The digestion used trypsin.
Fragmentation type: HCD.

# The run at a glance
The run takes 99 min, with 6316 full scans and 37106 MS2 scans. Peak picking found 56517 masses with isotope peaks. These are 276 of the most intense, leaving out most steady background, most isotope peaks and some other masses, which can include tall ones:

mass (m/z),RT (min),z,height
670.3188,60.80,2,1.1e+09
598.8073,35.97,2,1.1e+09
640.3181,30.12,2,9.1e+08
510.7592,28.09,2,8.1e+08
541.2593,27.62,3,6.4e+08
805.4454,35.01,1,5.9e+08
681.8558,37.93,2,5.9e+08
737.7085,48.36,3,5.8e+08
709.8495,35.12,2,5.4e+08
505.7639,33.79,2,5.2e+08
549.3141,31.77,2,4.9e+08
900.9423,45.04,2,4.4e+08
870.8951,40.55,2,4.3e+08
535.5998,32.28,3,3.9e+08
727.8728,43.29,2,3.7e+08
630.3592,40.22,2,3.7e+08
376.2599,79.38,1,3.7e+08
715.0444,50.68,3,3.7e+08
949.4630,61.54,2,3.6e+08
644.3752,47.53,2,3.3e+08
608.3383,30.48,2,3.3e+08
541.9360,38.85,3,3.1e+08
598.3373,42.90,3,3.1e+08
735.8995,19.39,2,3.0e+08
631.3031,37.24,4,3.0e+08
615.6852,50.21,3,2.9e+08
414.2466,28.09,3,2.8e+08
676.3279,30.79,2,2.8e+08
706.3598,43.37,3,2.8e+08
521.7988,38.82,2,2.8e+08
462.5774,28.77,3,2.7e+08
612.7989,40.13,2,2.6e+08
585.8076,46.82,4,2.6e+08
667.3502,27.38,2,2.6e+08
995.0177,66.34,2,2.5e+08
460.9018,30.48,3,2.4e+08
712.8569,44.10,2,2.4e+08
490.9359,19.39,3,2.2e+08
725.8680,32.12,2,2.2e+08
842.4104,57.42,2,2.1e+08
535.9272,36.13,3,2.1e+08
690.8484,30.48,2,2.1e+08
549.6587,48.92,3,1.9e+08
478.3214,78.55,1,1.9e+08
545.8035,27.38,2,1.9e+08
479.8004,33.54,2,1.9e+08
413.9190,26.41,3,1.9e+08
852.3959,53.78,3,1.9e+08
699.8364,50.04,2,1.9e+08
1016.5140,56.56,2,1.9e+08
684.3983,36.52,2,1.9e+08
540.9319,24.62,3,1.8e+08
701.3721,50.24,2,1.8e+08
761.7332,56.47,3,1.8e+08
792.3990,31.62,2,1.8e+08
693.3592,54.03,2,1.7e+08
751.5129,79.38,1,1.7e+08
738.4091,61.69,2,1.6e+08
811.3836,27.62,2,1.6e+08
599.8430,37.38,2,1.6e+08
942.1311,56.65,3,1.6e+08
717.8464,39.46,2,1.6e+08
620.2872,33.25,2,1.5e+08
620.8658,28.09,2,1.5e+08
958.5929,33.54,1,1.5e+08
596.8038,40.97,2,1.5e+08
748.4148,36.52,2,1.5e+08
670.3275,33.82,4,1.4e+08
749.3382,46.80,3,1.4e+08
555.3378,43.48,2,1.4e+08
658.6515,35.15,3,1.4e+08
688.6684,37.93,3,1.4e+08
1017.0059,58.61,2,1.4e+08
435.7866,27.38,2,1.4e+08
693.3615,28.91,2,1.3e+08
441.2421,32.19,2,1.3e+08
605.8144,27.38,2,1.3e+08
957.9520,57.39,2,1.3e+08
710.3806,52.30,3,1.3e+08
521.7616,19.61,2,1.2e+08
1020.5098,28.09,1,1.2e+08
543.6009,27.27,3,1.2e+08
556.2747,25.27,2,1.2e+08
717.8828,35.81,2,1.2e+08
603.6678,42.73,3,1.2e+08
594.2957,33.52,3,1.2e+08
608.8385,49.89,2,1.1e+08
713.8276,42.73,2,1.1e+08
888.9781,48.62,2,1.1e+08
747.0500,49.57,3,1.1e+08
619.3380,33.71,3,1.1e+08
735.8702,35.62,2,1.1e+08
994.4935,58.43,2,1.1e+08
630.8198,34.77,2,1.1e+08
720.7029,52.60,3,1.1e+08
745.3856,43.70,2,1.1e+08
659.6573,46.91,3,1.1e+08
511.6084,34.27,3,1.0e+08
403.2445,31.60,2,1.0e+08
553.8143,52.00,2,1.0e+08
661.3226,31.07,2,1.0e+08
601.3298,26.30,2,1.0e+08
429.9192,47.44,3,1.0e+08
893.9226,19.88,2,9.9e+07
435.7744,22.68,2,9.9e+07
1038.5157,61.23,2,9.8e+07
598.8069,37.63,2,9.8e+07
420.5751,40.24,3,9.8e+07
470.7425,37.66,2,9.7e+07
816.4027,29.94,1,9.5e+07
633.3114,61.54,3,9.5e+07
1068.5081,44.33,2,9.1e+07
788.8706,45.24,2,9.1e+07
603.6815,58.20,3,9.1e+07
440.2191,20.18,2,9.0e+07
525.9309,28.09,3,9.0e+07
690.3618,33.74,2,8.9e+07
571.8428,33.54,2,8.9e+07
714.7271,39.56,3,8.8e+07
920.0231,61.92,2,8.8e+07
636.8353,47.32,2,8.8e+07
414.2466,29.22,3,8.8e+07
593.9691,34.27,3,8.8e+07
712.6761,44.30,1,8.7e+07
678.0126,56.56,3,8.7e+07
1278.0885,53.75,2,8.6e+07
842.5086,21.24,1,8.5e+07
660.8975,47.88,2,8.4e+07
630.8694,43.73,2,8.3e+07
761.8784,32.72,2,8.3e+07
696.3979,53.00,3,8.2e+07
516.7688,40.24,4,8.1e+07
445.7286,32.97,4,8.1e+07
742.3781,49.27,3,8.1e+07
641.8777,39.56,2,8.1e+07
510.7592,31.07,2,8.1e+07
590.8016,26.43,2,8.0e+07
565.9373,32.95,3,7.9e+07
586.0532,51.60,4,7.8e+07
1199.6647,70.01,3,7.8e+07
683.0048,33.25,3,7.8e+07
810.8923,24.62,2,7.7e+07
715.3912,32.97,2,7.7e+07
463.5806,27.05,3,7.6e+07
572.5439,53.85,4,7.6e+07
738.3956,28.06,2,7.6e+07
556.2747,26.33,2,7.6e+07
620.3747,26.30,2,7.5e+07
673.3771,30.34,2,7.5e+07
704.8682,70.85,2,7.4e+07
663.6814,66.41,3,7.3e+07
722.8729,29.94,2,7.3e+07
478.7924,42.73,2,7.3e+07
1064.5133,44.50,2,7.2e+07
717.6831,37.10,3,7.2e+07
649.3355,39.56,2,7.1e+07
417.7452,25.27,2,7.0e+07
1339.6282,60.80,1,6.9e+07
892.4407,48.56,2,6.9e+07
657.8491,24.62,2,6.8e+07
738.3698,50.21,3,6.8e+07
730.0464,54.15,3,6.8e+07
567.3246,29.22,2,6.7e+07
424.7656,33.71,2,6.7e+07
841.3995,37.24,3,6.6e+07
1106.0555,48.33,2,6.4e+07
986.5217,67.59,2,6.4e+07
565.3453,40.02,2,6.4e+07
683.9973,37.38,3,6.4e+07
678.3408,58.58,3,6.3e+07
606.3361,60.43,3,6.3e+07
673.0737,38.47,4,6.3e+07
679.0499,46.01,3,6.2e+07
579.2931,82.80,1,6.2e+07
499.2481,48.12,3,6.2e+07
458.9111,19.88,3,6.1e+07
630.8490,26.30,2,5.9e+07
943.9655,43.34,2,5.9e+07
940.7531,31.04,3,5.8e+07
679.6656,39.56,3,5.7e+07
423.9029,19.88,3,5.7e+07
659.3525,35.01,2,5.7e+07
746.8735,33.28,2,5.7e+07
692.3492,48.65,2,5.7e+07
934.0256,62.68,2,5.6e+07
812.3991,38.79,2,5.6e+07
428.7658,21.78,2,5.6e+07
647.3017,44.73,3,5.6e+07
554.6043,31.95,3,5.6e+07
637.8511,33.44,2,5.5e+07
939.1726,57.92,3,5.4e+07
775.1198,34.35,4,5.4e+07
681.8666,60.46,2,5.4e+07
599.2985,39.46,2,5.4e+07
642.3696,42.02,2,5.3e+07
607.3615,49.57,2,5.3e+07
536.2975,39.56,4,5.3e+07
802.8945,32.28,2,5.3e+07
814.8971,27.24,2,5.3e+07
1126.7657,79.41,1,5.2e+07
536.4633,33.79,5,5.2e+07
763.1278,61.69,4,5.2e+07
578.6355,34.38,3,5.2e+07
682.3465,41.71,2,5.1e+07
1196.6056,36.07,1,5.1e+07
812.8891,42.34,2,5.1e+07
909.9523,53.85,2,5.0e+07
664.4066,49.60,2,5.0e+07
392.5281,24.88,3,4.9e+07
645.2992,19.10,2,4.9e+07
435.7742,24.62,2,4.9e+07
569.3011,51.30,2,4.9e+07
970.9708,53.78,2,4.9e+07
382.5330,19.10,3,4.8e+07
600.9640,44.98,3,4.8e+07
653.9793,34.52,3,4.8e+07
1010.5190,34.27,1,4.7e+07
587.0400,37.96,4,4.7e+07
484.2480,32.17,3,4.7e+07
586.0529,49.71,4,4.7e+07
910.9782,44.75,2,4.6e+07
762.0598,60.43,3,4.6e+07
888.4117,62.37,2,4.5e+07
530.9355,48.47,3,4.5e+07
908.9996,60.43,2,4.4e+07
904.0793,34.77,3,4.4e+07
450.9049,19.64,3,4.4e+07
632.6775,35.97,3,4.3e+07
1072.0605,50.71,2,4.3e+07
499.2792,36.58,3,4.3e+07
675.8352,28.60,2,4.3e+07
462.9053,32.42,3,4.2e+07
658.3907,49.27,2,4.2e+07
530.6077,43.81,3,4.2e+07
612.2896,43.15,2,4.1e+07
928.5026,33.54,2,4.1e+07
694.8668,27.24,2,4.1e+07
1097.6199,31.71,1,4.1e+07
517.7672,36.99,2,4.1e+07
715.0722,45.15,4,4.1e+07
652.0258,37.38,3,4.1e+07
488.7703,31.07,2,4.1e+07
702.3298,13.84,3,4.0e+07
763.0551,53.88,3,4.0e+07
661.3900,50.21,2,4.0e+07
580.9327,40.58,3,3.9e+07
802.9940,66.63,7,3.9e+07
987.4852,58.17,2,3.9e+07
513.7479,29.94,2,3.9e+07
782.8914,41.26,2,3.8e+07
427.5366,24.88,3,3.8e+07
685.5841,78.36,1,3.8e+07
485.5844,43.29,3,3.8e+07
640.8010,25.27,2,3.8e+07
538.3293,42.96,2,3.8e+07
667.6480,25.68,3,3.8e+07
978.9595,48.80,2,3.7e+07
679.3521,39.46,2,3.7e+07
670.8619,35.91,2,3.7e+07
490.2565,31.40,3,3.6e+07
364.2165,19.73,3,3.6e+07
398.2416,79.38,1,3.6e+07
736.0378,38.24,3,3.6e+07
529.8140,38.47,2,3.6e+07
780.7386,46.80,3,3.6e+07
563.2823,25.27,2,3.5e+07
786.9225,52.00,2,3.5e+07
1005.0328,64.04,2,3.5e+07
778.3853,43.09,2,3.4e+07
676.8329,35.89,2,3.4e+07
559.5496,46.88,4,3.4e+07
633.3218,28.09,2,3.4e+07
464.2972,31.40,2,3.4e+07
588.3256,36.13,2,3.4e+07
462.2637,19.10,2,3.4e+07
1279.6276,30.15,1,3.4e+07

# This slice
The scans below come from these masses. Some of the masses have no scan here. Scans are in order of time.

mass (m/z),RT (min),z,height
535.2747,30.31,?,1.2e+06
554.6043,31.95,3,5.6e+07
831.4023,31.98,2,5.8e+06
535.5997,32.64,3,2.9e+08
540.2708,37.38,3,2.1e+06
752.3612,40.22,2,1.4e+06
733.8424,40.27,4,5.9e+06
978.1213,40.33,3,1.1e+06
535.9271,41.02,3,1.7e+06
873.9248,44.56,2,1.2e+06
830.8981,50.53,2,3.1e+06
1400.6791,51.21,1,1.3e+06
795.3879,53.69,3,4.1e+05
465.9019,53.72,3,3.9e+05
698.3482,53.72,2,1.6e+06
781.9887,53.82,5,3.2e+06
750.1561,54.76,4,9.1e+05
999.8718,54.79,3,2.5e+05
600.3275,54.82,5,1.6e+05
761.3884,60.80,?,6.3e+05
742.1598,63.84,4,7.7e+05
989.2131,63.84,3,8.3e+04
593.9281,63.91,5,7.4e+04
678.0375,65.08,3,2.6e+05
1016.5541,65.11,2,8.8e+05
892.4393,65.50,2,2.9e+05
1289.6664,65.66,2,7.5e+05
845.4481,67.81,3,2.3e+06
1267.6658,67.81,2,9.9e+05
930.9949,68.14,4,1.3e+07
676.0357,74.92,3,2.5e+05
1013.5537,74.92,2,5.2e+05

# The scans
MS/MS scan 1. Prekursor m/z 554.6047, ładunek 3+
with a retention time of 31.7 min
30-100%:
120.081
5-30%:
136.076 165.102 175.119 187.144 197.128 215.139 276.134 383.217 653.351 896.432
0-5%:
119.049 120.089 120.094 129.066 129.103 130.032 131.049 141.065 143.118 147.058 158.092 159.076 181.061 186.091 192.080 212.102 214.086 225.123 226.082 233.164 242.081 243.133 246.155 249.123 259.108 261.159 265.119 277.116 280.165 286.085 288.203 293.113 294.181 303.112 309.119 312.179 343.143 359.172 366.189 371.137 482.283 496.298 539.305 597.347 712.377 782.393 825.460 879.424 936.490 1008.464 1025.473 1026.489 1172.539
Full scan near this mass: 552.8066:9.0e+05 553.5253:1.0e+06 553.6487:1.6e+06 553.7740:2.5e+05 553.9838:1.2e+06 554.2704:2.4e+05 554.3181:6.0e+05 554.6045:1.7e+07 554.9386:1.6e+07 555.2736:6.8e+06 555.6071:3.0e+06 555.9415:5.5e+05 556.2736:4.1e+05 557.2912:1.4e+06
What it could be:
* FQTLFENENGH[Carbamidomethyl]IR, probability 0.90
Labelled peaks: 175.119 y1 | 288.203 y2 | 482.283 y3 | 539.305 y4 | 653.351 y5 | 782.393 y6 | 896.432 y7 | 1025.473 y8 | 1172.539 y9 | 276.134 b2 | 158.092 y1-NH3 | 259.108 b2-NH3 | 359.172 b3-H2O | 187.144 internal-TL-CO | 197.128 internal-TL-H2O | 215.139 internal-TL | 233.164 internal-LF-CO | 249.123 internal-FE-CO | 261.159 internal-LF | 277.116 internal-FE | 120.081 immonium F

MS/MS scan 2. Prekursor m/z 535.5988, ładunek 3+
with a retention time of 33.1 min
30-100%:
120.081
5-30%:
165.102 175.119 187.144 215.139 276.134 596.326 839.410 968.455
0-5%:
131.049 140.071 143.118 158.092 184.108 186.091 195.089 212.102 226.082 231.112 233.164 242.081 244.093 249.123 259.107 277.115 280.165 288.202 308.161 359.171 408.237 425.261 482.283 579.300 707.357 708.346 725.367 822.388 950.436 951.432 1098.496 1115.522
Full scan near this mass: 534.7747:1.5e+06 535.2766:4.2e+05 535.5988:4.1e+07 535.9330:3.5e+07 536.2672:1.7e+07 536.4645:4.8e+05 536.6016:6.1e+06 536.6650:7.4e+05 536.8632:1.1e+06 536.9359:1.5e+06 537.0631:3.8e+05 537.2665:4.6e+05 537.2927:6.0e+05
Relative to scan 1, this peptide measures about 57.02 Da lighter. The peaks in common include scan 1's b2, y1 and y2. Moved by the same mass: that scan's y3 to 425.261, y4 to 482.283, y5 to 596.326, y6 to 725.367, y7 to 839.410.
What it could be:
* FQTLFENENGHIR, probability 0.99
Labelled peaks: 175.119 y1 | 288.202 y2 | 425.261 y3 | 482.283 y4 | 596.326 y5 | 725.367 y6 | 839.410 y7 | 968.455 y8 | 1115.522 y9 | 276.134 b2 | 158.092 y1-NH3 | 408.237 y3-NH3 | 579.300 y5-NH3 | 707.357 y6-H2O | 708.346 y6-NH3 | 822.388 y7-NH3 | 950.436 y8-H2O | 951.432 y8-NH3 | 1098.496 y9-NH3 | 259.107 b2-NH3 | 359.171 b3-H2O | 187.144 internal-TL-CO | 195.089 internal-GH | 215.139 internal-TL | 226.082 internal-EN-H2O | 244.093 internal-EN | 249.123 internal-FE-CO | 277.115 internal-FE | 120.081 immonium F

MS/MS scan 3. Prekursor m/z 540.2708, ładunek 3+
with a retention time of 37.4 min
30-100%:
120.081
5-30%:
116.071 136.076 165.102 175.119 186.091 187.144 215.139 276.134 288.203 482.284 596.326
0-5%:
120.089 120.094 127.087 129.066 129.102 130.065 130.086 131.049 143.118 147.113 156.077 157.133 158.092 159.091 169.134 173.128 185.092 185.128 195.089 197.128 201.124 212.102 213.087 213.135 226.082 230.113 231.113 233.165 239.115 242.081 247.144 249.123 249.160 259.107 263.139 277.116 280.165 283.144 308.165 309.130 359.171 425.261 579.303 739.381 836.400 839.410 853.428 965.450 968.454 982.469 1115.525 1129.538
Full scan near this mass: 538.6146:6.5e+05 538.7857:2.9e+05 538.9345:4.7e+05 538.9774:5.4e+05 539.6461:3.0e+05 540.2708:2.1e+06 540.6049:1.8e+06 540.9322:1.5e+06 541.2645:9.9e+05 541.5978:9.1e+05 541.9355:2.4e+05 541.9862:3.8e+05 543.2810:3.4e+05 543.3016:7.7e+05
Relative to scan 2, the neutral mass is about 14.02 Da heavier. Shared peaks include scan 2's b2, y1, y2, y3, y4 and y5. Shifted by that mass: that scan's y6 to 739.381, y7 to 853.428, y8 to 982.469, y9 to 1129.538.
What it could be:
* FQTLFENE[Methyl]NGHIR, probability 0.90
Labelled peaks: 175.119 y1 | 288.203 y2 | 425.261 y3 | 213.135 y3++ | 482.284 y4 | 596.326 y5 | 739.381 y6 | 853.428 y7 | 982.469 y8 | 1129.538 y9 | 276.134 b2 | 158.092 y1-NH3 | 579.303 y5-NH3 | 836.400 y7-NH3 | 965.450 y8-NH3 | 259.107 b2-NH3 | 359.171 b3-H2O | 187.144 internal-TL-CO | 195.089 internal-GH | 197.128 internal-TL-H2O | 212.102 internal-QT-H2O | 215.139 internal-TL | 230.113 internal-QT | 249.123 internal-FE-CO | 277.116 internal-FE | 309.130 internal-NGH | 120.081 immonium F

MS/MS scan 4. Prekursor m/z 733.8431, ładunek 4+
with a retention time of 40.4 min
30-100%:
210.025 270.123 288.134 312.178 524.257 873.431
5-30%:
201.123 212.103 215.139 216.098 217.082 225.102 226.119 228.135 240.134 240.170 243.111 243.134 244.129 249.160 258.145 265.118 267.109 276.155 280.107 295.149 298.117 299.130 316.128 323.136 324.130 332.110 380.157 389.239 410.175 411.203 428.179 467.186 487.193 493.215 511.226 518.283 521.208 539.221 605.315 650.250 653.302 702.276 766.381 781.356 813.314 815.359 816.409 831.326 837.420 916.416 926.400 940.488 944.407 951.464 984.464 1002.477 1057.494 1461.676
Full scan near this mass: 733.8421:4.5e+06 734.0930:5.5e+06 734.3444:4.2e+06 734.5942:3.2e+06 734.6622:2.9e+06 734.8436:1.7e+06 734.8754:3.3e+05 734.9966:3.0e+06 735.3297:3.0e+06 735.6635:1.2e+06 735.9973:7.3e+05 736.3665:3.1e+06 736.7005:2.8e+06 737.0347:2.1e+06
What it could be:
* EWLESQGHEYIVTDDKEGPNSELEK, probability 0.90
Labelled peaks: 276.155 y2 | 389.239 y3 | 518.283 y4 | 605.315 y5 | 816.409 y7 | 873.431 y8 | 1002.477 y9 | 1461.676 y13 | 837.420 y15++ | 316.128 b2 | 258.145 y2-H2O | 984.464 y9-H2O | 298.117 b2-H2O | 411.203 b3-H2O | 288.134 a2 | 324.130 internal-GHE | 332.110 internal-TDD | 428.179 internal-PNSE | 487.193 internal-GHEY

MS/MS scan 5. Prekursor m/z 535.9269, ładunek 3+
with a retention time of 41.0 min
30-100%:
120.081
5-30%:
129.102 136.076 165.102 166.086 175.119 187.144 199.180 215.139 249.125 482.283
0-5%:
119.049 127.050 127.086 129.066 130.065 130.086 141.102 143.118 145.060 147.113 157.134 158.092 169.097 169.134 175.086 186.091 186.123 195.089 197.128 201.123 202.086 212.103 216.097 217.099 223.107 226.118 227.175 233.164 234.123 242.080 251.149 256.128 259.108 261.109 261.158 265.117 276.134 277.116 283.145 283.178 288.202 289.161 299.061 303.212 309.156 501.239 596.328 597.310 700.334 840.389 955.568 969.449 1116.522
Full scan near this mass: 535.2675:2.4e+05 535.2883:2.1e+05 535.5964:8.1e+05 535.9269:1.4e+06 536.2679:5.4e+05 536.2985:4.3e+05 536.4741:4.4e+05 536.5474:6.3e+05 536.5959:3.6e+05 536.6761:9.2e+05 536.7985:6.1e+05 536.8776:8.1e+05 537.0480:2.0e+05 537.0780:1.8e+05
Compared with scan 2, this peptide measures about 0.98 Da heavier. Shared peaks include that scan's b2, y1, y2 and y4. Moved by the same mass: that scan's y5 to 597.310, y7 to 840.389.
What it could be:
* FQTLFENEN[Deamidated]GHIR, probability 0.85
* FQTLFEN[Deamidated]ENGHIR, probability 0.05
The fragments leave the site open.
Labelled peaks under the best match: 175.119 y1 | 288.202 y2 | 482.283 y4 | 597.310 y5 | 840.389 y7 | 276.134 b2 | 158.092 y1-NH3 | 259.108 b2-NH3 | 187.144 internal-TL-CO | 195.089 internal-GH | 197.128 internal-TL-H2O | 215.139 internal-TL | 233.164 internal-LF-CO | 249.125 internal-FE-CO | 251.149 internal-HI | 261.158 internal-LF | 277.116 internal-FE | 120.081 immonium F

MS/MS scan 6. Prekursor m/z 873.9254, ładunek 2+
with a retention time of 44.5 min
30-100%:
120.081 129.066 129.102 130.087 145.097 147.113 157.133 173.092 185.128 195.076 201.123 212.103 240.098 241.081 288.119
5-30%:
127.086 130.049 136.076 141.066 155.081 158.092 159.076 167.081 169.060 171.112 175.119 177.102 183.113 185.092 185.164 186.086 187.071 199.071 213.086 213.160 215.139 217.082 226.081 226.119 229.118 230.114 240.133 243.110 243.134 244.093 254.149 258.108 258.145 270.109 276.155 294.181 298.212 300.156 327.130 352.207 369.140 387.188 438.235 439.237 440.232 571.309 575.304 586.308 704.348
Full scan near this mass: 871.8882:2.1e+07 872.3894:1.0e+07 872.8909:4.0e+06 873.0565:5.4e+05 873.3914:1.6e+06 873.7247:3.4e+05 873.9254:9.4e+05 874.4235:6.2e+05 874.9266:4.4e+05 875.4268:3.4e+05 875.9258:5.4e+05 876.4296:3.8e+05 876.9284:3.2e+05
What it could be:
* TADLGQGASELEGLEEK, probability 0.80
* other, probability 0.20
Labelled peaks: 147.113 y1 | 276.155 y2 | 575.304 y5 | 704.348 y6 | 173.092 b2 | 288.119 b3 | 129.102 y1-H2O | 130.087 y1-NH3 | 258.145 y2-H2O | 387.188 y3-H2O | 155.081 b2-H2O | 270.109 b3-H2O | 145.097 a2 | 243.110 internal-GQG | 300.156 internal-ADL

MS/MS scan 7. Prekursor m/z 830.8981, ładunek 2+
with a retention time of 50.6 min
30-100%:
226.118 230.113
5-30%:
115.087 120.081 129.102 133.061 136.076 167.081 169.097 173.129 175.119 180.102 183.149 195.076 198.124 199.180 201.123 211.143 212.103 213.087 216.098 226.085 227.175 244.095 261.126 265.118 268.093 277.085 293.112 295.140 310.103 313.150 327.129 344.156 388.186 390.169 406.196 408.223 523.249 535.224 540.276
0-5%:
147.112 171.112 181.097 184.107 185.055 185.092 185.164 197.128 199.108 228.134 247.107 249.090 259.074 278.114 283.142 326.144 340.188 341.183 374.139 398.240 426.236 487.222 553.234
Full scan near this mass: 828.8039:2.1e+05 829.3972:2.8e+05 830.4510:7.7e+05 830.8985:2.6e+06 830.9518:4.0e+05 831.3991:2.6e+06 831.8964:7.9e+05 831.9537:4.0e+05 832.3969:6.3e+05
What it could be:
* EYLM[Oxidation]EPLPQSINPN, probability 0.80
* other, probability 0.20
Labelled peaks: 133.061 y1 | 230.113 y2 | 344.156 y3 | 293.112 b2 | 406.196 b3 | 553.234 b4 | 212.103 y2-H2O | 213.087 y2-NH3 | 326.144 y3-H2O | 327.129 y3-NH3 | 388.186 b3-H2O | 535.224 b4-H2O | 265.118 a2 | 295.140 internal-PQS-H2O | 313.150 internal-PQS | 340.188 internal-EPL | 374.139 internal-M[Oxidation]EP | 390.169 internal-LM[Oxidation]E | 426.236 internal-LPQS | 487.222 internal-LM[Oxidation]EP | 540.276 internal-PQSIN | 136.076 immonium Y

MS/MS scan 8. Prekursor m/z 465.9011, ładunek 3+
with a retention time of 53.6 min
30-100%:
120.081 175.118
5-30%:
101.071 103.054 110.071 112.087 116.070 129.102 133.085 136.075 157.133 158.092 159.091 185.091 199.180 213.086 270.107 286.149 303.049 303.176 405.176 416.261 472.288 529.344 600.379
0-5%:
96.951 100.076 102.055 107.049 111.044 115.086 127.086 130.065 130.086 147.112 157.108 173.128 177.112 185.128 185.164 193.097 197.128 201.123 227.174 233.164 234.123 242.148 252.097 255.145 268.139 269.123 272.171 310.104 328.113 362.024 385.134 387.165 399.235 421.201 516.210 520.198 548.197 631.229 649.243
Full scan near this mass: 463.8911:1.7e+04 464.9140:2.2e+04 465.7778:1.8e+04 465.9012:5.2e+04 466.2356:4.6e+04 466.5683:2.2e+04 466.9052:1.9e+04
What it could be:
* DPDGYTFALIQR, probability 0.99
Labelled peaks: 175.118 y1 | 303.176 y2 | 416.261 y3 | 529.344 y4 | 600.379 y5 | 213.086 b2 | 328.113 b3 | 385.134 b4 | 548.197 b5 | 649.243 b6 | 157.108 y1-H2O | 158.092 y1-NH3 | 286.149 y2-NH3 | 399.235 y3-NH3 | 310.104 b3-H2O | 631.229 b6-H2O | 185.091 a2 | 520.198 a5 | 157.133 internal-AL-CO | 185.128 internal-AL | 199.180 internal-LI-CO | 227.174 internal-LI | 242.148 internal-IQ | 270.107 internal-PDG | 101.071 immonium Q | 112.087 immonium R-NH3 | 120.081 immonium F | 136.075 immonium Y

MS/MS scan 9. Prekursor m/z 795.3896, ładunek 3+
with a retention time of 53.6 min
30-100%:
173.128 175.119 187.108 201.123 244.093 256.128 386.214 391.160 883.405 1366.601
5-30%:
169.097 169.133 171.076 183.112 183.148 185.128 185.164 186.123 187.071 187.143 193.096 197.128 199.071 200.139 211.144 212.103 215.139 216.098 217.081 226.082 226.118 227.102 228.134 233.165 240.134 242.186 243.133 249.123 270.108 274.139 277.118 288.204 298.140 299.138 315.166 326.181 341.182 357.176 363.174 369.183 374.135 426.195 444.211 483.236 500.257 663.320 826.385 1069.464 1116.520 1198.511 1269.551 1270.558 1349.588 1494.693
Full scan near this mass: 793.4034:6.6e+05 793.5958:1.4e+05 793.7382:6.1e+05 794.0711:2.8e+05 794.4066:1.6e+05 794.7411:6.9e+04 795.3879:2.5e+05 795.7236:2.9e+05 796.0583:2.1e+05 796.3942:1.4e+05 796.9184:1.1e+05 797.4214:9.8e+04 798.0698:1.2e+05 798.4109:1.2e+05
What it could be:
* SVSINEFLKPAEGEGYYNPGGR, probability 0.99
Labelled peaks: 175.119 y1 | 386.214 y4 | 500.257 y5 | 663.320 y6 | 826.385 y7 | 883.405 y8 | 1069.464 y10 | 1198.511 y11 | 1269.551 y12 | 1366.601 y13 | 1494.693 y14 | 187.108 b2 | 274.139 b3 | 169.097 b2-H2O | 256.128 b3-H2O | 173.128 internal-SI-CO | 183.112 internal-SI-H2O | 187.071 internal-EG | 200.139 internal-IN-CO | 201.123 internal-SI | 212.103 internal-NP | 216.098 internal-NE-CO | 226.082 internal-NE-H2O | 228.134 internal-IN | 242.186 internal-LK | 244.093 internal-NE | 249.123 internal-EF-CO | 277.118 internal-EF | 298.140 internal-PAE | 315.166 internal-SIN | 357.176 internal-INE | 391.160 internal-NEF | 444.211 internal-SINE | 1270.558 y12 isotope

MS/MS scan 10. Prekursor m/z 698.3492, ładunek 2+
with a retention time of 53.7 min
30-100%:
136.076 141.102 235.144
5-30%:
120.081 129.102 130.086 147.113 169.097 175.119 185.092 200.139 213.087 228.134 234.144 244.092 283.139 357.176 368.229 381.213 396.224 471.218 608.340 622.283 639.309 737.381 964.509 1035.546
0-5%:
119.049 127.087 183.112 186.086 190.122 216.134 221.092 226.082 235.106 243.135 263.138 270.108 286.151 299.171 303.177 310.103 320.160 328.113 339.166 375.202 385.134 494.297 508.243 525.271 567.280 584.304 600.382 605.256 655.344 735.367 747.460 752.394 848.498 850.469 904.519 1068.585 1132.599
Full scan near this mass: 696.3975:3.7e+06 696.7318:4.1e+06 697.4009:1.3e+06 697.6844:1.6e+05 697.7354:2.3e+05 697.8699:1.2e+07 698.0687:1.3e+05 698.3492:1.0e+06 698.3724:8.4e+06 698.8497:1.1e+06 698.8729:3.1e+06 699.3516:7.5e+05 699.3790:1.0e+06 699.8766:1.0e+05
Same neutral mass as scan 8, at another charge and at about the same time. Shared peaks include that scan's b2, b3, b4, y1, y2 and y5.
What it could be:
* DPDGYTFALIQR, probability 0.99
Labelled peaks: 175.119 y1 | 303.177 y2 | 600.382 y5 | 848.498 y7 | 1068.585 y9 | 213.087 b2 | 328.113 b3 | 385.134 b4 | 286.151 y2-NH3 | 310.103 b3-H2O | 185.092 a2 | 270.108 internal-PDG | 320.160 internal-TFA | 120.081 immonium F | 136.076 immonium Y
Likely interfering peptide: YVPANLENIFSK/2 at m/z 697.87, with 147.113 y1 | 234.144 y2 | 263.138 b2 | 381.213 y3 | 494.297 y4 | 608.340 y5 | 737.381 y6 | 850.469 y7 | 964.509 y8 | 1035.546 y9 | 1132.599 y10

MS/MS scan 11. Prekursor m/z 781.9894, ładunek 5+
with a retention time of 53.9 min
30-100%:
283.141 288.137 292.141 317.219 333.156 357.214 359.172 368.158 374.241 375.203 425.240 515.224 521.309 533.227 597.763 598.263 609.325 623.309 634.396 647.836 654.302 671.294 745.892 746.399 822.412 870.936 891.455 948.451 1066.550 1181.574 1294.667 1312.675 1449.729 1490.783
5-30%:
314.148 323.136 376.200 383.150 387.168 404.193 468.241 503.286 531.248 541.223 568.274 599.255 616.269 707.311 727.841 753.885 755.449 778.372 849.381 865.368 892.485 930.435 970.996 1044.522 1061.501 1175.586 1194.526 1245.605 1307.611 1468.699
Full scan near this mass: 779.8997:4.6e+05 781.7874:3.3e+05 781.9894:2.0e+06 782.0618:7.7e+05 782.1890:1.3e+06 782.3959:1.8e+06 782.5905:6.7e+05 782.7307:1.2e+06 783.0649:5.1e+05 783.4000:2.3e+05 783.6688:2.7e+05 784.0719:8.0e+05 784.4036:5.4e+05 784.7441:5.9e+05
What it could be:
* DAANFTSQVIIM[Oxidation]NHPGQIGNGYAPVLDC[Propionamide]HTSHIAVK, probability 0.25
* DAANFTSQVIIMNHP[Oxidation]GQIGNGYAPVLDC[Propionamide]HTSHIAVK, probability 0.05
* other, probability 0.70
The fragments leave the site open.
Labelled peaks under the best match: 317.219 y3 | 755.449 y7 | 892.485 y8 | 1066.550 y9 | 1181.574 y10 | 1294.667 y11 | 647.836 y11++ | 1490.783 y13 | 745.892 y13++ | 891.455 y16++ | 707.311 b7 | 1307.611 b12 | 778.372 p-H2O^5 | 283.141 internal-PGQ | 292.141 internal-HPG | 333.156 internal-ANF | 404.193 internal-AANF | 425.240 internal-PVLD | 746.399 y13++ isotope

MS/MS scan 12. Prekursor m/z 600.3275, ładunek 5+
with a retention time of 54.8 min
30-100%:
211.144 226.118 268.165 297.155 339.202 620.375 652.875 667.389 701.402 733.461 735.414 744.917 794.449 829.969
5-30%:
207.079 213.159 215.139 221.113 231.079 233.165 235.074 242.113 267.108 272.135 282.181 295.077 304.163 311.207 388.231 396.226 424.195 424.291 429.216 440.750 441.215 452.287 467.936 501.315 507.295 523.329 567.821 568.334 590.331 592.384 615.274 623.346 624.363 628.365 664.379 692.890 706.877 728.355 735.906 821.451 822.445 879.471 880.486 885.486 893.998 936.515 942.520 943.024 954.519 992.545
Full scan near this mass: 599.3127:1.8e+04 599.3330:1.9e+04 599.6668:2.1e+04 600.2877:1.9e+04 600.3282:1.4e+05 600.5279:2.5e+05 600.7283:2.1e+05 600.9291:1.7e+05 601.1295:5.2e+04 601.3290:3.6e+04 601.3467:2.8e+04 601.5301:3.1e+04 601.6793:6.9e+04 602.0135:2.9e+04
What it could be:
* LPLGAPALM[Oxidation]M[Oxidation]SPQAVSPGLVRPDLLHER, probability 0.98
Labelled peaks: 304.163 y2 | 441.215 y3 | 221.113 y3++ | 667.389 y5 | 879.471 y7 | 567.821 y9++ | 624.363 y10++ | 652.875 y11++ | 701.402 y12++ | 467.936 y12+++ | 744.917 y13++ | 794.449 y14++ | 829.969 y15++ | 893.998 y16++ | 942.520 y17++ | 211.144 b2 | 452.287 b5 | 620.375 b7 | 733.461 b8 | 880.486 b9 | 424.195 y3-NH3 | 692.890 y12-NH3++ | 735.906 y13-H2O++ | 821.451 y15-NH3++ | 885.486 y16-NH3++ | 424.291 a5 | 592.384 a7 | 207.079 internal-M[Oxidation]S-CO | 213.159 internal-LV | 226.118 internal-PQ | 235.074 internal-M[Oxidation]S | 242.113 internal-SPG | 267.108 internal-HE | 268.165 internal-PLG | 282.181 internal-PAL | 295.077 internal-M[Oxidation]M[Oxidation] | 297.155 internal-PQA | 339.202 internal-PLGA | 396.226 internal-PQAV | 429.216 internal-PALM[Oxidation] | 507.295 internal-PLGAPA | 943.024 y17++ isotope

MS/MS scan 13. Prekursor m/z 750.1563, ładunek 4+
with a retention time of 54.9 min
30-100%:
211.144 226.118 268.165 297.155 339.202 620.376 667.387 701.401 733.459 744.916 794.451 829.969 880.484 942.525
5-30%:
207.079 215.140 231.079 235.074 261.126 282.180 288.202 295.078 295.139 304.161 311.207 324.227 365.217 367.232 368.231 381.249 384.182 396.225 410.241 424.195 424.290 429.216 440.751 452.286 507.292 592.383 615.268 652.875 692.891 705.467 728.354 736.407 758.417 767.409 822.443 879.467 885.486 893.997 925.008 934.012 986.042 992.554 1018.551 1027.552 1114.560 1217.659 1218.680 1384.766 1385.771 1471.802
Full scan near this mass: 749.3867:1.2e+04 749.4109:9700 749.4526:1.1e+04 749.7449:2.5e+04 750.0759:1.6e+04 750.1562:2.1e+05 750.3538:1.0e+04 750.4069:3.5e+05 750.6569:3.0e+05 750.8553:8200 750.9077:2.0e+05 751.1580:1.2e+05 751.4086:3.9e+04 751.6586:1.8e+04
The same neutral mass as scan 12, at another charge and at about the same time. Shared peaks include scan 12's y7, y11++, y12++, y13++, y14++, y15++, y16++ and y17++.
What it could be:
* LPLGAPALM[Oxidation]M[Oxidation]SPQAVSPGLVRPDLLHER, probability 0.98
Labelled peaks: 304.161 y2 | 667.387 y5 | 879.467 y7 | 652.875 y11++ | 701.401 y12++ | 744.916 y13++ | 794.451 y14++ | 829.969 y15++ | 893.997 y16++ | 942.525 y17++ | 986.042 y18++ | 211.144 b2 | 324.227 b3 | 381.249 b4 | 452.286 b5 | 620.376 b7 | 733.459 b8 | 1114.560 b11 | 424.195 y3-NH3 | 1384.766 y12-NH3 | 692.891 y12-NH3++ | 1471.802 y13-NH3 | 736.407 y13-NH3++ | 885.486 y16-NH3++ | 934.012 y17-NH3++ | 424.290 a5 | 592.383 a7 | 705.467 a8 | 207.079 internal-M[Oxidation]S-CO | 226.118 internal-PQ | 235.074 internal-M[Oxidation]S | 261.126 internal-LM[Oxidation] | 268.165 internal-PLG | 282.180 internal-PAL | 295.078 internal-M[Oxidation]M[Oxidation] | 297.155 internal-PQA | 339.202 internal-PLGA | 367.232 internal-PGLV | 396.225 internal-PQAV | 429.216 internal-PALM[Oxidation] | 507.292 internal-PLGAPA | 1385.771 y12-NH3 isotope

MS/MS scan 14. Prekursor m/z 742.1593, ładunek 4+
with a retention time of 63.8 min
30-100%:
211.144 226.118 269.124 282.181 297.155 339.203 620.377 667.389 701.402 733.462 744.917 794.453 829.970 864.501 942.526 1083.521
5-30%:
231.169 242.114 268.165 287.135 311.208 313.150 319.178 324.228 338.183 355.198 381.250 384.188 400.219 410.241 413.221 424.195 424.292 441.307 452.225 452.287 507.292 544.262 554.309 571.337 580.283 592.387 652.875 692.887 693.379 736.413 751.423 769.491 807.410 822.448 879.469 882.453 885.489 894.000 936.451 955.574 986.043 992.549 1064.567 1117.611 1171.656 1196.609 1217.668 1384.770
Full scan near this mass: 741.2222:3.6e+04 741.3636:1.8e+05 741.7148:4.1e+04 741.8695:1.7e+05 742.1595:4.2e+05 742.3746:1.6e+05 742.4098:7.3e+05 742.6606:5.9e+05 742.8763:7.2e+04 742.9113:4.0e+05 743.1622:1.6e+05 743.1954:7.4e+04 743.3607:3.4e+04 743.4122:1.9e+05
Against scan 13, the neutral mass is about 31.99 Da lighter. Recurring here: scan 13's y11++, y12++, y13++, y14++, y15++, y16++, y17++ and y18++.
What it could be:
* LPLGAPALMMSPQAVSPGLVRPDLLHER, probability 0.99
Labelled peaks: 554.309 y4 | 667.389 y5 | 879.469 y7 | 652.875 y11++ | 701.402 y12++ | 744.917 y13++ | 794.453 y14++ | 829.970 y15++ | 894.000 y16++ | 942.526 y17++ | 986.043 y18++ | 211.144 b2 | 324.228 b3 | 381.250 b4 | 452.287 b5 | 620.377 b7 | 733.462 b8 | 864.501 b9 | 287.135 y2-NH3 | 424.195 y3-NH3 | 1117.611 y9-NH3 | 1384.770 y12-NH3 | 692.887 y12-NH3++ | 885.489 y16-NH3++ | 1064.567 b11-H2O | 424.292 a5 | 226.118 internal-PQ | 242.114 internal-SPG | 268.165 internal-PLG | 282.181 internal-PAL | 297.155 internal-PQA | 313.150 internal-SPQ | 339.203 internal-PLGA | 355.198 internal-AVSP | 384.188 internal-SPQA | 413.221 internal-PALM | 507.292 internal-PLGAPA | 544.262 internal-PALMM

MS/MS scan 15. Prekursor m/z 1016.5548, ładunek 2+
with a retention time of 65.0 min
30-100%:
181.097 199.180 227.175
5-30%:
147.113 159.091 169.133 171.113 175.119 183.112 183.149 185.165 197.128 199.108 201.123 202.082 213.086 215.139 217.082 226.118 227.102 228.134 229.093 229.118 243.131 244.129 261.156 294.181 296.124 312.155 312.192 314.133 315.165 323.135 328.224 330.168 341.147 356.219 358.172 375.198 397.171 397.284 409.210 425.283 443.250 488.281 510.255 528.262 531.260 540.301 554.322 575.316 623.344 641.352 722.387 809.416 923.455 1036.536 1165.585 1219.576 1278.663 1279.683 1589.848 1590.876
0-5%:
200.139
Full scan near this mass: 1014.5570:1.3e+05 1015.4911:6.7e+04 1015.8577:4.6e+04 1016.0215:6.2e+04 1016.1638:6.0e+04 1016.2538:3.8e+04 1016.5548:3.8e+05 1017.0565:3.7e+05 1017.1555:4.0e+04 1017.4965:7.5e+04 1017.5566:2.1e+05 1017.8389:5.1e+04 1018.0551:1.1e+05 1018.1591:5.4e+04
What it could be:
* IITDPTLLEINSFSLNNK, probability 0.99
Labelled peaks: 147.113 y1 | 261.156 y2 | 375.198 y3 | 488.281 y4 | 575.316 y5 | 722.387 y6 | 809.416 y7 | 923.455 y8 | 1036.536 y9 | 1165.585 y10 | 1278.663 y11 | 1589.848 y14 | 227.175 b2 | 328.224 b3 | 443.250 b4 | 540.301 b5 | 641.352 b6 | 244.129 y2-NH3 | 358.172 y3-NH3 | 510.255 y9-NH3++ | 623.344 b6-H2O | 199.180 a2 | 171.113 internal-PT-CO | 181.097 internal-PT-H2O | 183.112 internal-SL-H2O | 197.128 internal-IT-H2O | 199.108 internal-PT | 200.139 internal-IN-CO | 201.123 internal-SL | 202.082 internal-NS | 213.086 internal-DP | 215.139 internal-IT | 217.082 internal-TD | 228.134 internal-IN | 229.093 internal-NN | 294.181 internal-PTL-H2O | 296.124 internal-TDP-H2O | 312.155 internal-ITD-H2O | 312.192 internal-PTL | 314.133 internal-TDP | 315.165 internal-INS | 330.168 internal-ITD | 356.219 internal-LLE | 554.322 internal-PTLLE

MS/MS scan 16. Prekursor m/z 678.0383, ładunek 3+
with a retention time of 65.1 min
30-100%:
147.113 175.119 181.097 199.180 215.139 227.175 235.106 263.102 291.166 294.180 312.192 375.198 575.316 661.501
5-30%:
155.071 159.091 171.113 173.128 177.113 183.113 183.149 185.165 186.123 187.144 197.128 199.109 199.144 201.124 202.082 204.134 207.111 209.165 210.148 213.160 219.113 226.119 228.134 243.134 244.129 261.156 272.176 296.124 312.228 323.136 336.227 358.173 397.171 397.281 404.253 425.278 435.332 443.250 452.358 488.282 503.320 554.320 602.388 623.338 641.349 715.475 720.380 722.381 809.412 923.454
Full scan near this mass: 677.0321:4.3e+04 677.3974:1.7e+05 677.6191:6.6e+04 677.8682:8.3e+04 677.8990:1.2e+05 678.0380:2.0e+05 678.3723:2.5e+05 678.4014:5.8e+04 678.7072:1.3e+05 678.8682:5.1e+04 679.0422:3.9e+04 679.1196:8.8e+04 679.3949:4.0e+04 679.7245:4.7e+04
The same neutral mass as scan 15, in a different charge state and at about the same time. Recurring here: scan 15's y1, y2, y3, y4, y5, y6, y7 and y8.
What it could be:
* IITDPTLLEINSFSLNNK, probability 0.99
Labelled peaks: 147.113 y1 | 261.156 y2 | 375.198 y3 | 488.282 y4 | 575.316 y5 | 722.381 y6 | 809.412 y7 | 923.454 y8 | 227.175 b2 | 443.250 b4 | 641.349 b6 | 244.129 y2-NH3 | 358.173 y3-NH3 | 209.165 b2-H2O | 623.338 b6-H2O | 199.180 a2 | 294.180 internal-PTL-H2O | 312.192 internal-PTL | 425.278 internal-PTLL | 554.320 internal-PTLLE

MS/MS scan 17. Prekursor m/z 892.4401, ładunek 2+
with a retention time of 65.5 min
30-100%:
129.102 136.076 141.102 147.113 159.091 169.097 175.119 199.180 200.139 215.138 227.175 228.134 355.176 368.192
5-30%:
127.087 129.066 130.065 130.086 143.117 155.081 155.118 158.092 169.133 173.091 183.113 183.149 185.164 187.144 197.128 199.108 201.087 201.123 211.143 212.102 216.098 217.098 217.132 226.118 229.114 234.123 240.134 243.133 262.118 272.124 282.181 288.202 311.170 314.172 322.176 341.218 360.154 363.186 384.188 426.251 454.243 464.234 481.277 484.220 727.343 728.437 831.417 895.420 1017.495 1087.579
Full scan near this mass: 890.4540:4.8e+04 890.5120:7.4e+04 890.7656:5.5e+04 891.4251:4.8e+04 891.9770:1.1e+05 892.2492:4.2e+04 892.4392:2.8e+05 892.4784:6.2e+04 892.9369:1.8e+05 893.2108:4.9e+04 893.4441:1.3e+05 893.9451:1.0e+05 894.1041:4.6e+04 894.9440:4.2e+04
What it could be:
* NLLTNFWGM[Oxidation]NLTTDK, probability 0.90
Labelled peaks: 147.113 y1 | 363.186 y3 | 464.234 y4 | 895.420 y8 | 228.134 b2 | 341.218 b3 | 129.102 y1-H2O | 130.086 y1-NH3 | 831.417 y8-CH4SO | 1017.495 y9-CH4SO | 200.139 a2 | 159.091 immonium W

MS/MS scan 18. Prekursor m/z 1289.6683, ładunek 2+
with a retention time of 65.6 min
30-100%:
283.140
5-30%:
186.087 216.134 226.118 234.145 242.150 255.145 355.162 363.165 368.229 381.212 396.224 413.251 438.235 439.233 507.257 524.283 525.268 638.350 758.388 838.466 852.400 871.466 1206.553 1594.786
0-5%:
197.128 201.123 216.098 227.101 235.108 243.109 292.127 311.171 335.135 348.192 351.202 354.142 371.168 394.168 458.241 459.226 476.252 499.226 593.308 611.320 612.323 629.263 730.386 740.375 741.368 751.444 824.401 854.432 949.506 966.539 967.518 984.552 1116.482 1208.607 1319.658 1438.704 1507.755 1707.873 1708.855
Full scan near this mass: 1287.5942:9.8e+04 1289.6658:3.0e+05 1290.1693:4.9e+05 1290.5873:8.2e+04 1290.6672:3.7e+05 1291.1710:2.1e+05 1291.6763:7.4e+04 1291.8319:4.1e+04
What it could be:
* PGQIQSFLLSGNQNQQSILSGFSK, probability 0.50
* PGQLQSFLLSGNQNQQSILSGFSK, probability 0.50
The I/L forms fit the peaks equally well.
Labelled peaks under the best match: 234.145 y2 | 381.212 y3 | 438.235 y4 | 525.268 y5 | 638.350 y6 | 751.444 y7 | 838.466 y8 | 966.539 y9 | 1507.755 y14 | 1594.786 y15 | 1707.873 y16 | 854.432 y16++ | 283.140 b3 | 396.224 b4 | 524.283 b5 | 611.320 b6 | 758.388 b7 | 871.466 b8 | 984.552 b9 | 216.134 y2-H2O | 949.506 y9-NH3 | 1319.658 y12-NH3 | 507.257 b5-NH3 | 593.308 b6-H2O | 740.375 b7-H2O | 741.368 b7-NH3 | 967.518 b9-NH3 | 255.145 a3 | 368.229 a4 | 730.386 a7 | 186.087 internal-GQ | 201.123 internal-LS | 216.098 internal-QS | 235.108 internal-SF | 242.150 internal-QI | 243.109 internal-NQ | 292.127 internal-SGF | 348.192 internal-SFL | 363.165 internal-QSF | 371.168 internal-QNQ | 476.252 internal-IQSF | 499.226 internal-QNQQ

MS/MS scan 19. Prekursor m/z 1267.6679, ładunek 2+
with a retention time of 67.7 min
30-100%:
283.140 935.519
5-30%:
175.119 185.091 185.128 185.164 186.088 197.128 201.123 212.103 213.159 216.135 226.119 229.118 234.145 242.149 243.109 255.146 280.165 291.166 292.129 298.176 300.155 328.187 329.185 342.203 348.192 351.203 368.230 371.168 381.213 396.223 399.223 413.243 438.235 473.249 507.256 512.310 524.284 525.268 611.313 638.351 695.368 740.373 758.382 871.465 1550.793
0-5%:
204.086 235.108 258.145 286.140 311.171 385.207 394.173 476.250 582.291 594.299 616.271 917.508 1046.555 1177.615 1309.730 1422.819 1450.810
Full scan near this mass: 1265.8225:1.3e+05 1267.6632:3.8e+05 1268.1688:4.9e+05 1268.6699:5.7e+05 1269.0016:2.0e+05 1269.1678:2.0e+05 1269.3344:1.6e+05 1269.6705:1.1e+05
What it could be:
* PGQLQSFLLSGTQNQPSLLSGFSK, probability 0.99
Labelled peaks: 234.145 y2 | 381.213 y3 | 438.235 y4 | 525.268 y5 | 638.351 y6 | 935.519 y9 | 1177.615 y11 | 1550.793 y15 | 283.140 b3 | 396.223 b4 | 524.284 b5 | 611.313 b6 | 758.382 b7 | 871.465 b8 | 216.135 y2-H2O | 917.508 y9-H2O | 1046.555 y10-NH3 | 507.256 b5-NH3 | 740.373 b7-H2O | 255.146 a3 | 368.230 a4 | 185.091 internal-PS | 186.088 internal-GQ | 201.123 internal-LS | 226.119 internal-QP | 235.108 internal-SF | 242.149 internal-QL | 243.109 internal-QN | 258.145 internal-LSG | 280.165 internal-PSL-H2O | 292.129 internal-SGF | 298.176 internal-PSL | 348.192 internal-SFL | 371.168 internal-QNQ | 476.250 internal-LQSF

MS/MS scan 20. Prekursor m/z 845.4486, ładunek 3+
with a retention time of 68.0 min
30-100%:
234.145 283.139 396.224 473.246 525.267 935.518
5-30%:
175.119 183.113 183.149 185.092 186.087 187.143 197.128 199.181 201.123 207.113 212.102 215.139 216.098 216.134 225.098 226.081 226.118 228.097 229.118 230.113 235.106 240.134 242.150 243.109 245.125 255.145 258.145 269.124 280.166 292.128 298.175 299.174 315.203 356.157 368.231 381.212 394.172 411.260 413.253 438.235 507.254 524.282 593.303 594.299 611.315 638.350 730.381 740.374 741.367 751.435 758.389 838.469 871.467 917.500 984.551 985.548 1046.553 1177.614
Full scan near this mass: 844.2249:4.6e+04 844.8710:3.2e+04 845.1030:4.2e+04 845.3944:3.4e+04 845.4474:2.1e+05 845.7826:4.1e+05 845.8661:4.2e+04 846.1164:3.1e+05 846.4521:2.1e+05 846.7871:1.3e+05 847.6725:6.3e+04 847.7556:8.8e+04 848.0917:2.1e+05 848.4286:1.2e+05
Same neutral mass as scan 19, at another charge and at about the same time. The peaks in common include scan 19's b8, y2, y3, y4, y5, y6, y9 and y11.
What it could be:
* PGQLQSFLLSGTQNQPSLLSGFSK, probability 0.99
Labelled peaks: 234.145 y2 | 381.212 y3 | 438.235 y4 | 525.267 y5 | 638.350 y6 | 751.435 y7 | 838.469 y8 | 935.518 y9 | 1177.614 y11 | 283.139 b3 | 396.224 b4 | 524.282 b5 | 611.315 b6 | 758.389 b7 | 871.467 b8 | 984.551 b9 | 216.134 y2-H2O | 917.500 y9-H2O | 1046.553 y10-NH3 | 507.254 b5-NH3 | 593.303 b6-H2O | 740.374 b7-H2O | 255.145 a3 | 368.231 a4 | 183.113 internal-LS-H2O | 185.092 internal-PS | 186.087 internal-GQ | 201.123 internal-LS | 207.113 internal-SF-CO | 212.102 internal-TQ-H2O | 216.098 internal-QS | 226.118 internal-QP | 230.113 internal-TQ | 235.106 internal-SF | 240.134 internal-LSG-H2O | 242.150 internal-QL | 243.109 internal-QN | 258.145 internal-LSG | 280.166 internal-PSL-H2O | 292.128 internal-SGF | 298.175 internal-PSL | 411.260 internal-PSLL | 985.548 b9 isotope

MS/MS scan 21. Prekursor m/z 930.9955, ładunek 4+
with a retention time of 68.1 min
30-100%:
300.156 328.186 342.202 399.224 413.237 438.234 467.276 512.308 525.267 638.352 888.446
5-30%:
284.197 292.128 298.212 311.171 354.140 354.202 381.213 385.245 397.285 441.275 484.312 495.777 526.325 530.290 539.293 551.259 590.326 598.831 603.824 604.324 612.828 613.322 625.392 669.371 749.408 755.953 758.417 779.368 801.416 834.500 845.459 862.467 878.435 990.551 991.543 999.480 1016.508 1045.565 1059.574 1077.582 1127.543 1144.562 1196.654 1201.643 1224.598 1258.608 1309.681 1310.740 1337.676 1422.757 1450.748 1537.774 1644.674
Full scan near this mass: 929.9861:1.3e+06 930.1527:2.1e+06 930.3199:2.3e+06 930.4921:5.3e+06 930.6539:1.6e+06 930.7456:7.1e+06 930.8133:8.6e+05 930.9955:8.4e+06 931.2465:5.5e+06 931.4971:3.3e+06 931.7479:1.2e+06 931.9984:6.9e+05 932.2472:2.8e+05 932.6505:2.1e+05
What it could be:
* VLDLAIPVNRPGQLQSFLLSGNQNQQSYLSGFSK picked at isotope +2, probability 0.85
* other, probability 0.15
Labelled peaks: 381.213 y3 | 438.234 y4 | 525.267 y5 | 638.352 y6 | 801.416 y7 | 888.446 y8 | 1016.508 y9 | 1144.562 y10 | 1258.608 y11 | 779.368 y14++ | 328.186 b3 | 441.275 b4 | 512.308 b5 | 625.392 b6 | 999.480 y9-NH3 | 1127.543 y10-NH3 | 484.312 a5 | 292.128 internal-SGF | 298.212 internal-LAI | 300.156 internal-DLA | 311.171 internal-PVN | 342.202 internal-LDL | 413.237 internal-LDLA | 467.276 internal-PVNR

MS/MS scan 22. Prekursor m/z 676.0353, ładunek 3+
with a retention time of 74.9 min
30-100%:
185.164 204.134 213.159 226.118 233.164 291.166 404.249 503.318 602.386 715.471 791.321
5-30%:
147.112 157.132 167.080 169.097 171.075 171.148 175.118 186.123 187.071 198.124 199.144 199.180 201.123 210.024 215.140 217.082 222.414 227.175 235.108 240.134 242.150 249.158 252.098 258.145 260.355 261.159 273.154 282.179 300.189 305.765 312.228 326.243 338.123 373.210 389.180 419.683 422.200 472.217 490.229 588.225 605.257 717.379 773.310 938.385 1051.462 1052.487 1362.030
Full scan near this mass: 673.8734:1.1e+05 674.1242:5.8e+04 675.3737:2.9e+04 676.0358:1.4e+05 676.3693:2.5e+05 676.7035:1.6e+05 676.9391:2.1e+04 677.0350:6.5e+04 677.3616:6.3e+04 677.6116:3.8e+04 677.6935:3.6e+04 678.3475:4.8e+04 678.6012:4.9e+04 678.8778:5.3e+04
What it could be:
* FLPQYTDADFILVVLSGK, probability 0.99
Labelled peaks: 147.112 y1 | 204.134 y2 | 291.166 y3 | 404.249 y4 | 503.318 y5 | 602.386 y6 | 715.471 y7 | 261.159 b2 | 1051.462 b9 | 186.123 y2-H2O | 273.154 y3-H2O | 233.164 a2 | 240.134 internal-LSG-H2O | 258.145 internal-LSG | 282.179 internal-VLS-H2O | 300.189 internal-VLS | 312.228 internal-LVV | 326.243 internal-ILV | 389.180 internal-PQY | 490.229 internal-PQYT | 605.257 internal-PQYTD

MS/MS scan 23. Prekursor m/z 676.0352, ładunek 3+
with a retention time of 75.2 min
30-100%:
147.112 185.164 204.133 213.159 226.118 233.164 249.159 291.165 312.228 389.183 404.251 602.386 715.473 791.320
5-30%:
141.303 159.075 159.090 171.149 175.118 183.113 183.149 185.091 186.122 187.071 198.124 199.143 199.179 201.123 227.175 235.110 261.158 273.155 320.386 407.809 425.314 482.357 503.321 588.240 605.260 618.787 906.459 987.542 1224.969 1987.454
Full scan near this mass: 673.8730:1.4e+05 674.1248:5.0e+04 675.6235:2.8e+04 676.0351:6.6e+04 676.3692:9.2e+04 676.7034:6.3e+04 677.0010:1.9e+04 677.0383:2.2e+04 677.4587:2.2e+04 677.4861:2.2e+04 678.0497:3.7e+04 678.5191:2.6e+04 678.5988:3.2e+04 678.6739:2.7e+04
The same precursor as scan 22 and at about the same time. Recurring here: scan 22's b2, y1, y2, y3, y4, y5, y6 and y7.
What it could be:
* FLPQYTDADFILVVLSGK, probability 0.90
Labelled peaks: 147.112 y1 | 204.133 y2 | 291.165 y3 | 404.251 y4 | 503.321 y5 | 602.386 y6 | 715.473 y7 | 261.158 b2 | 186.122 y2-H2O | 273.155 y3-H2O | 233.164 a2 | 312.228 internal-LVV | 389.183 internal-PQY | 425.314 internal-ILVV | 605.260 internal-PQYTD

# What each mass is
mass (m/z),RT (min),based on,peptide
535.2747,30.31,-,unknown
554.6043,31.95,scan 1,FQTLFENENGH[Carbamidomethyl]IR
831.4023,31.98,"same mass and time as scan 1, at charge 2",FQTLFENENGH[Carbamidomethyl]IR
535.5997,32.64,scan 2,FQTLFENENGHIR
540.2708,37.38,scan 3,FQTLFENE[Methyl]NGHIR
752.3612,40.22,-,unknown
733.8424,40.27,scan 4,EWLESQGHEYIVTDDKEGPNSELEK
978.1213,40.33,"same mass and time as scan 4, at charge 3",EWLESQGHEYIVTDDKEGPNSELEK
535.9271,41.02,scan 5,FQTLFENEN[Deamidated]GHIR (site uncertain)
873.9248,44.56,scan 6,TADLGQGASELEGLEEK (uncertain)
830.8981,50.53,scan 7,EYLM[Oxidation]EPLPQSINPN (uncertain)
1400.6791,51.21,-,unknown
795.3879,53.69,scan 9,SVSINEFLKPAEGEGYYNPGGR
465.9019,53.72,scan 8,DPDGYTFALIQR
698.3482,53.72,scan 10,DPDGYTFALIQR
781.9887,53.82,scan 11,DAANFTSQVIIM[Oxidation]NHPGQIGNGYAPVLDC[Propionamide]HTSHIAVK (only a guess)
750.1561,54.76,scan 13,LPLGAPALM[Oxidation]M[Oxidation]SPQAVSPGLVRPDLLHER
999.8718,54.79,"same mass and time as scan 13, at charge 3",LPLGAPALM[Oxidation]M[Oxidation]SPQAVSPGLVRPDLLHER
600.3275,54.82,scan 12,LPLGAPALM[Oxidation]M[Oxidation]SPQAVSPGLVRPDLLHER
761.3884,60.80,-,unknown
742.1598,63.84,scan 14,LPLGAPALMMSPQAVSPGLVRPDLLHER
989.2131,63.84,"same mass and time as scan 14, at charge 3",LPLGAPALMMSPQAVSPGLVRPDLLHER
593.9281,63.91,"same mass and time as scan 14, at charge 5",LPLGAPALMMSPQAVSPGLVRPDLLHER
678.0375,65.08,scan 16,IITDPTLLEINSFSLNNK
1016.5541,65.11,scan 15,IITDPTLLEINSFSLNNK
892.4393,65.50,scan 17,NLLTNFWGM[Oxidation]NLTTDK
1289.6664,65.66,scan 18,PGQIQSFLLSGNQNQQSILSGFSK (I or L uncertain)
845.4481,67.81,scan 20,PGQLQSFLLSGTQNQPSLLSGFSK
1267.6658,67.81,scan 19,PGQLQSFLLSGTQNQPSLLSGFSK
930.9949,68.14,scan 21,VLDLAIPVNRPGQLQSFLLSGNQNQQSYLSGFSK picked at isotope +2
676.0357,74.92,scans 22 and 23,FLPQYTDADFILVVLSGK
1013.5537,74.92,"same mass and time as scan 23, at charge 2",FLPQYTDADFILVVLSGK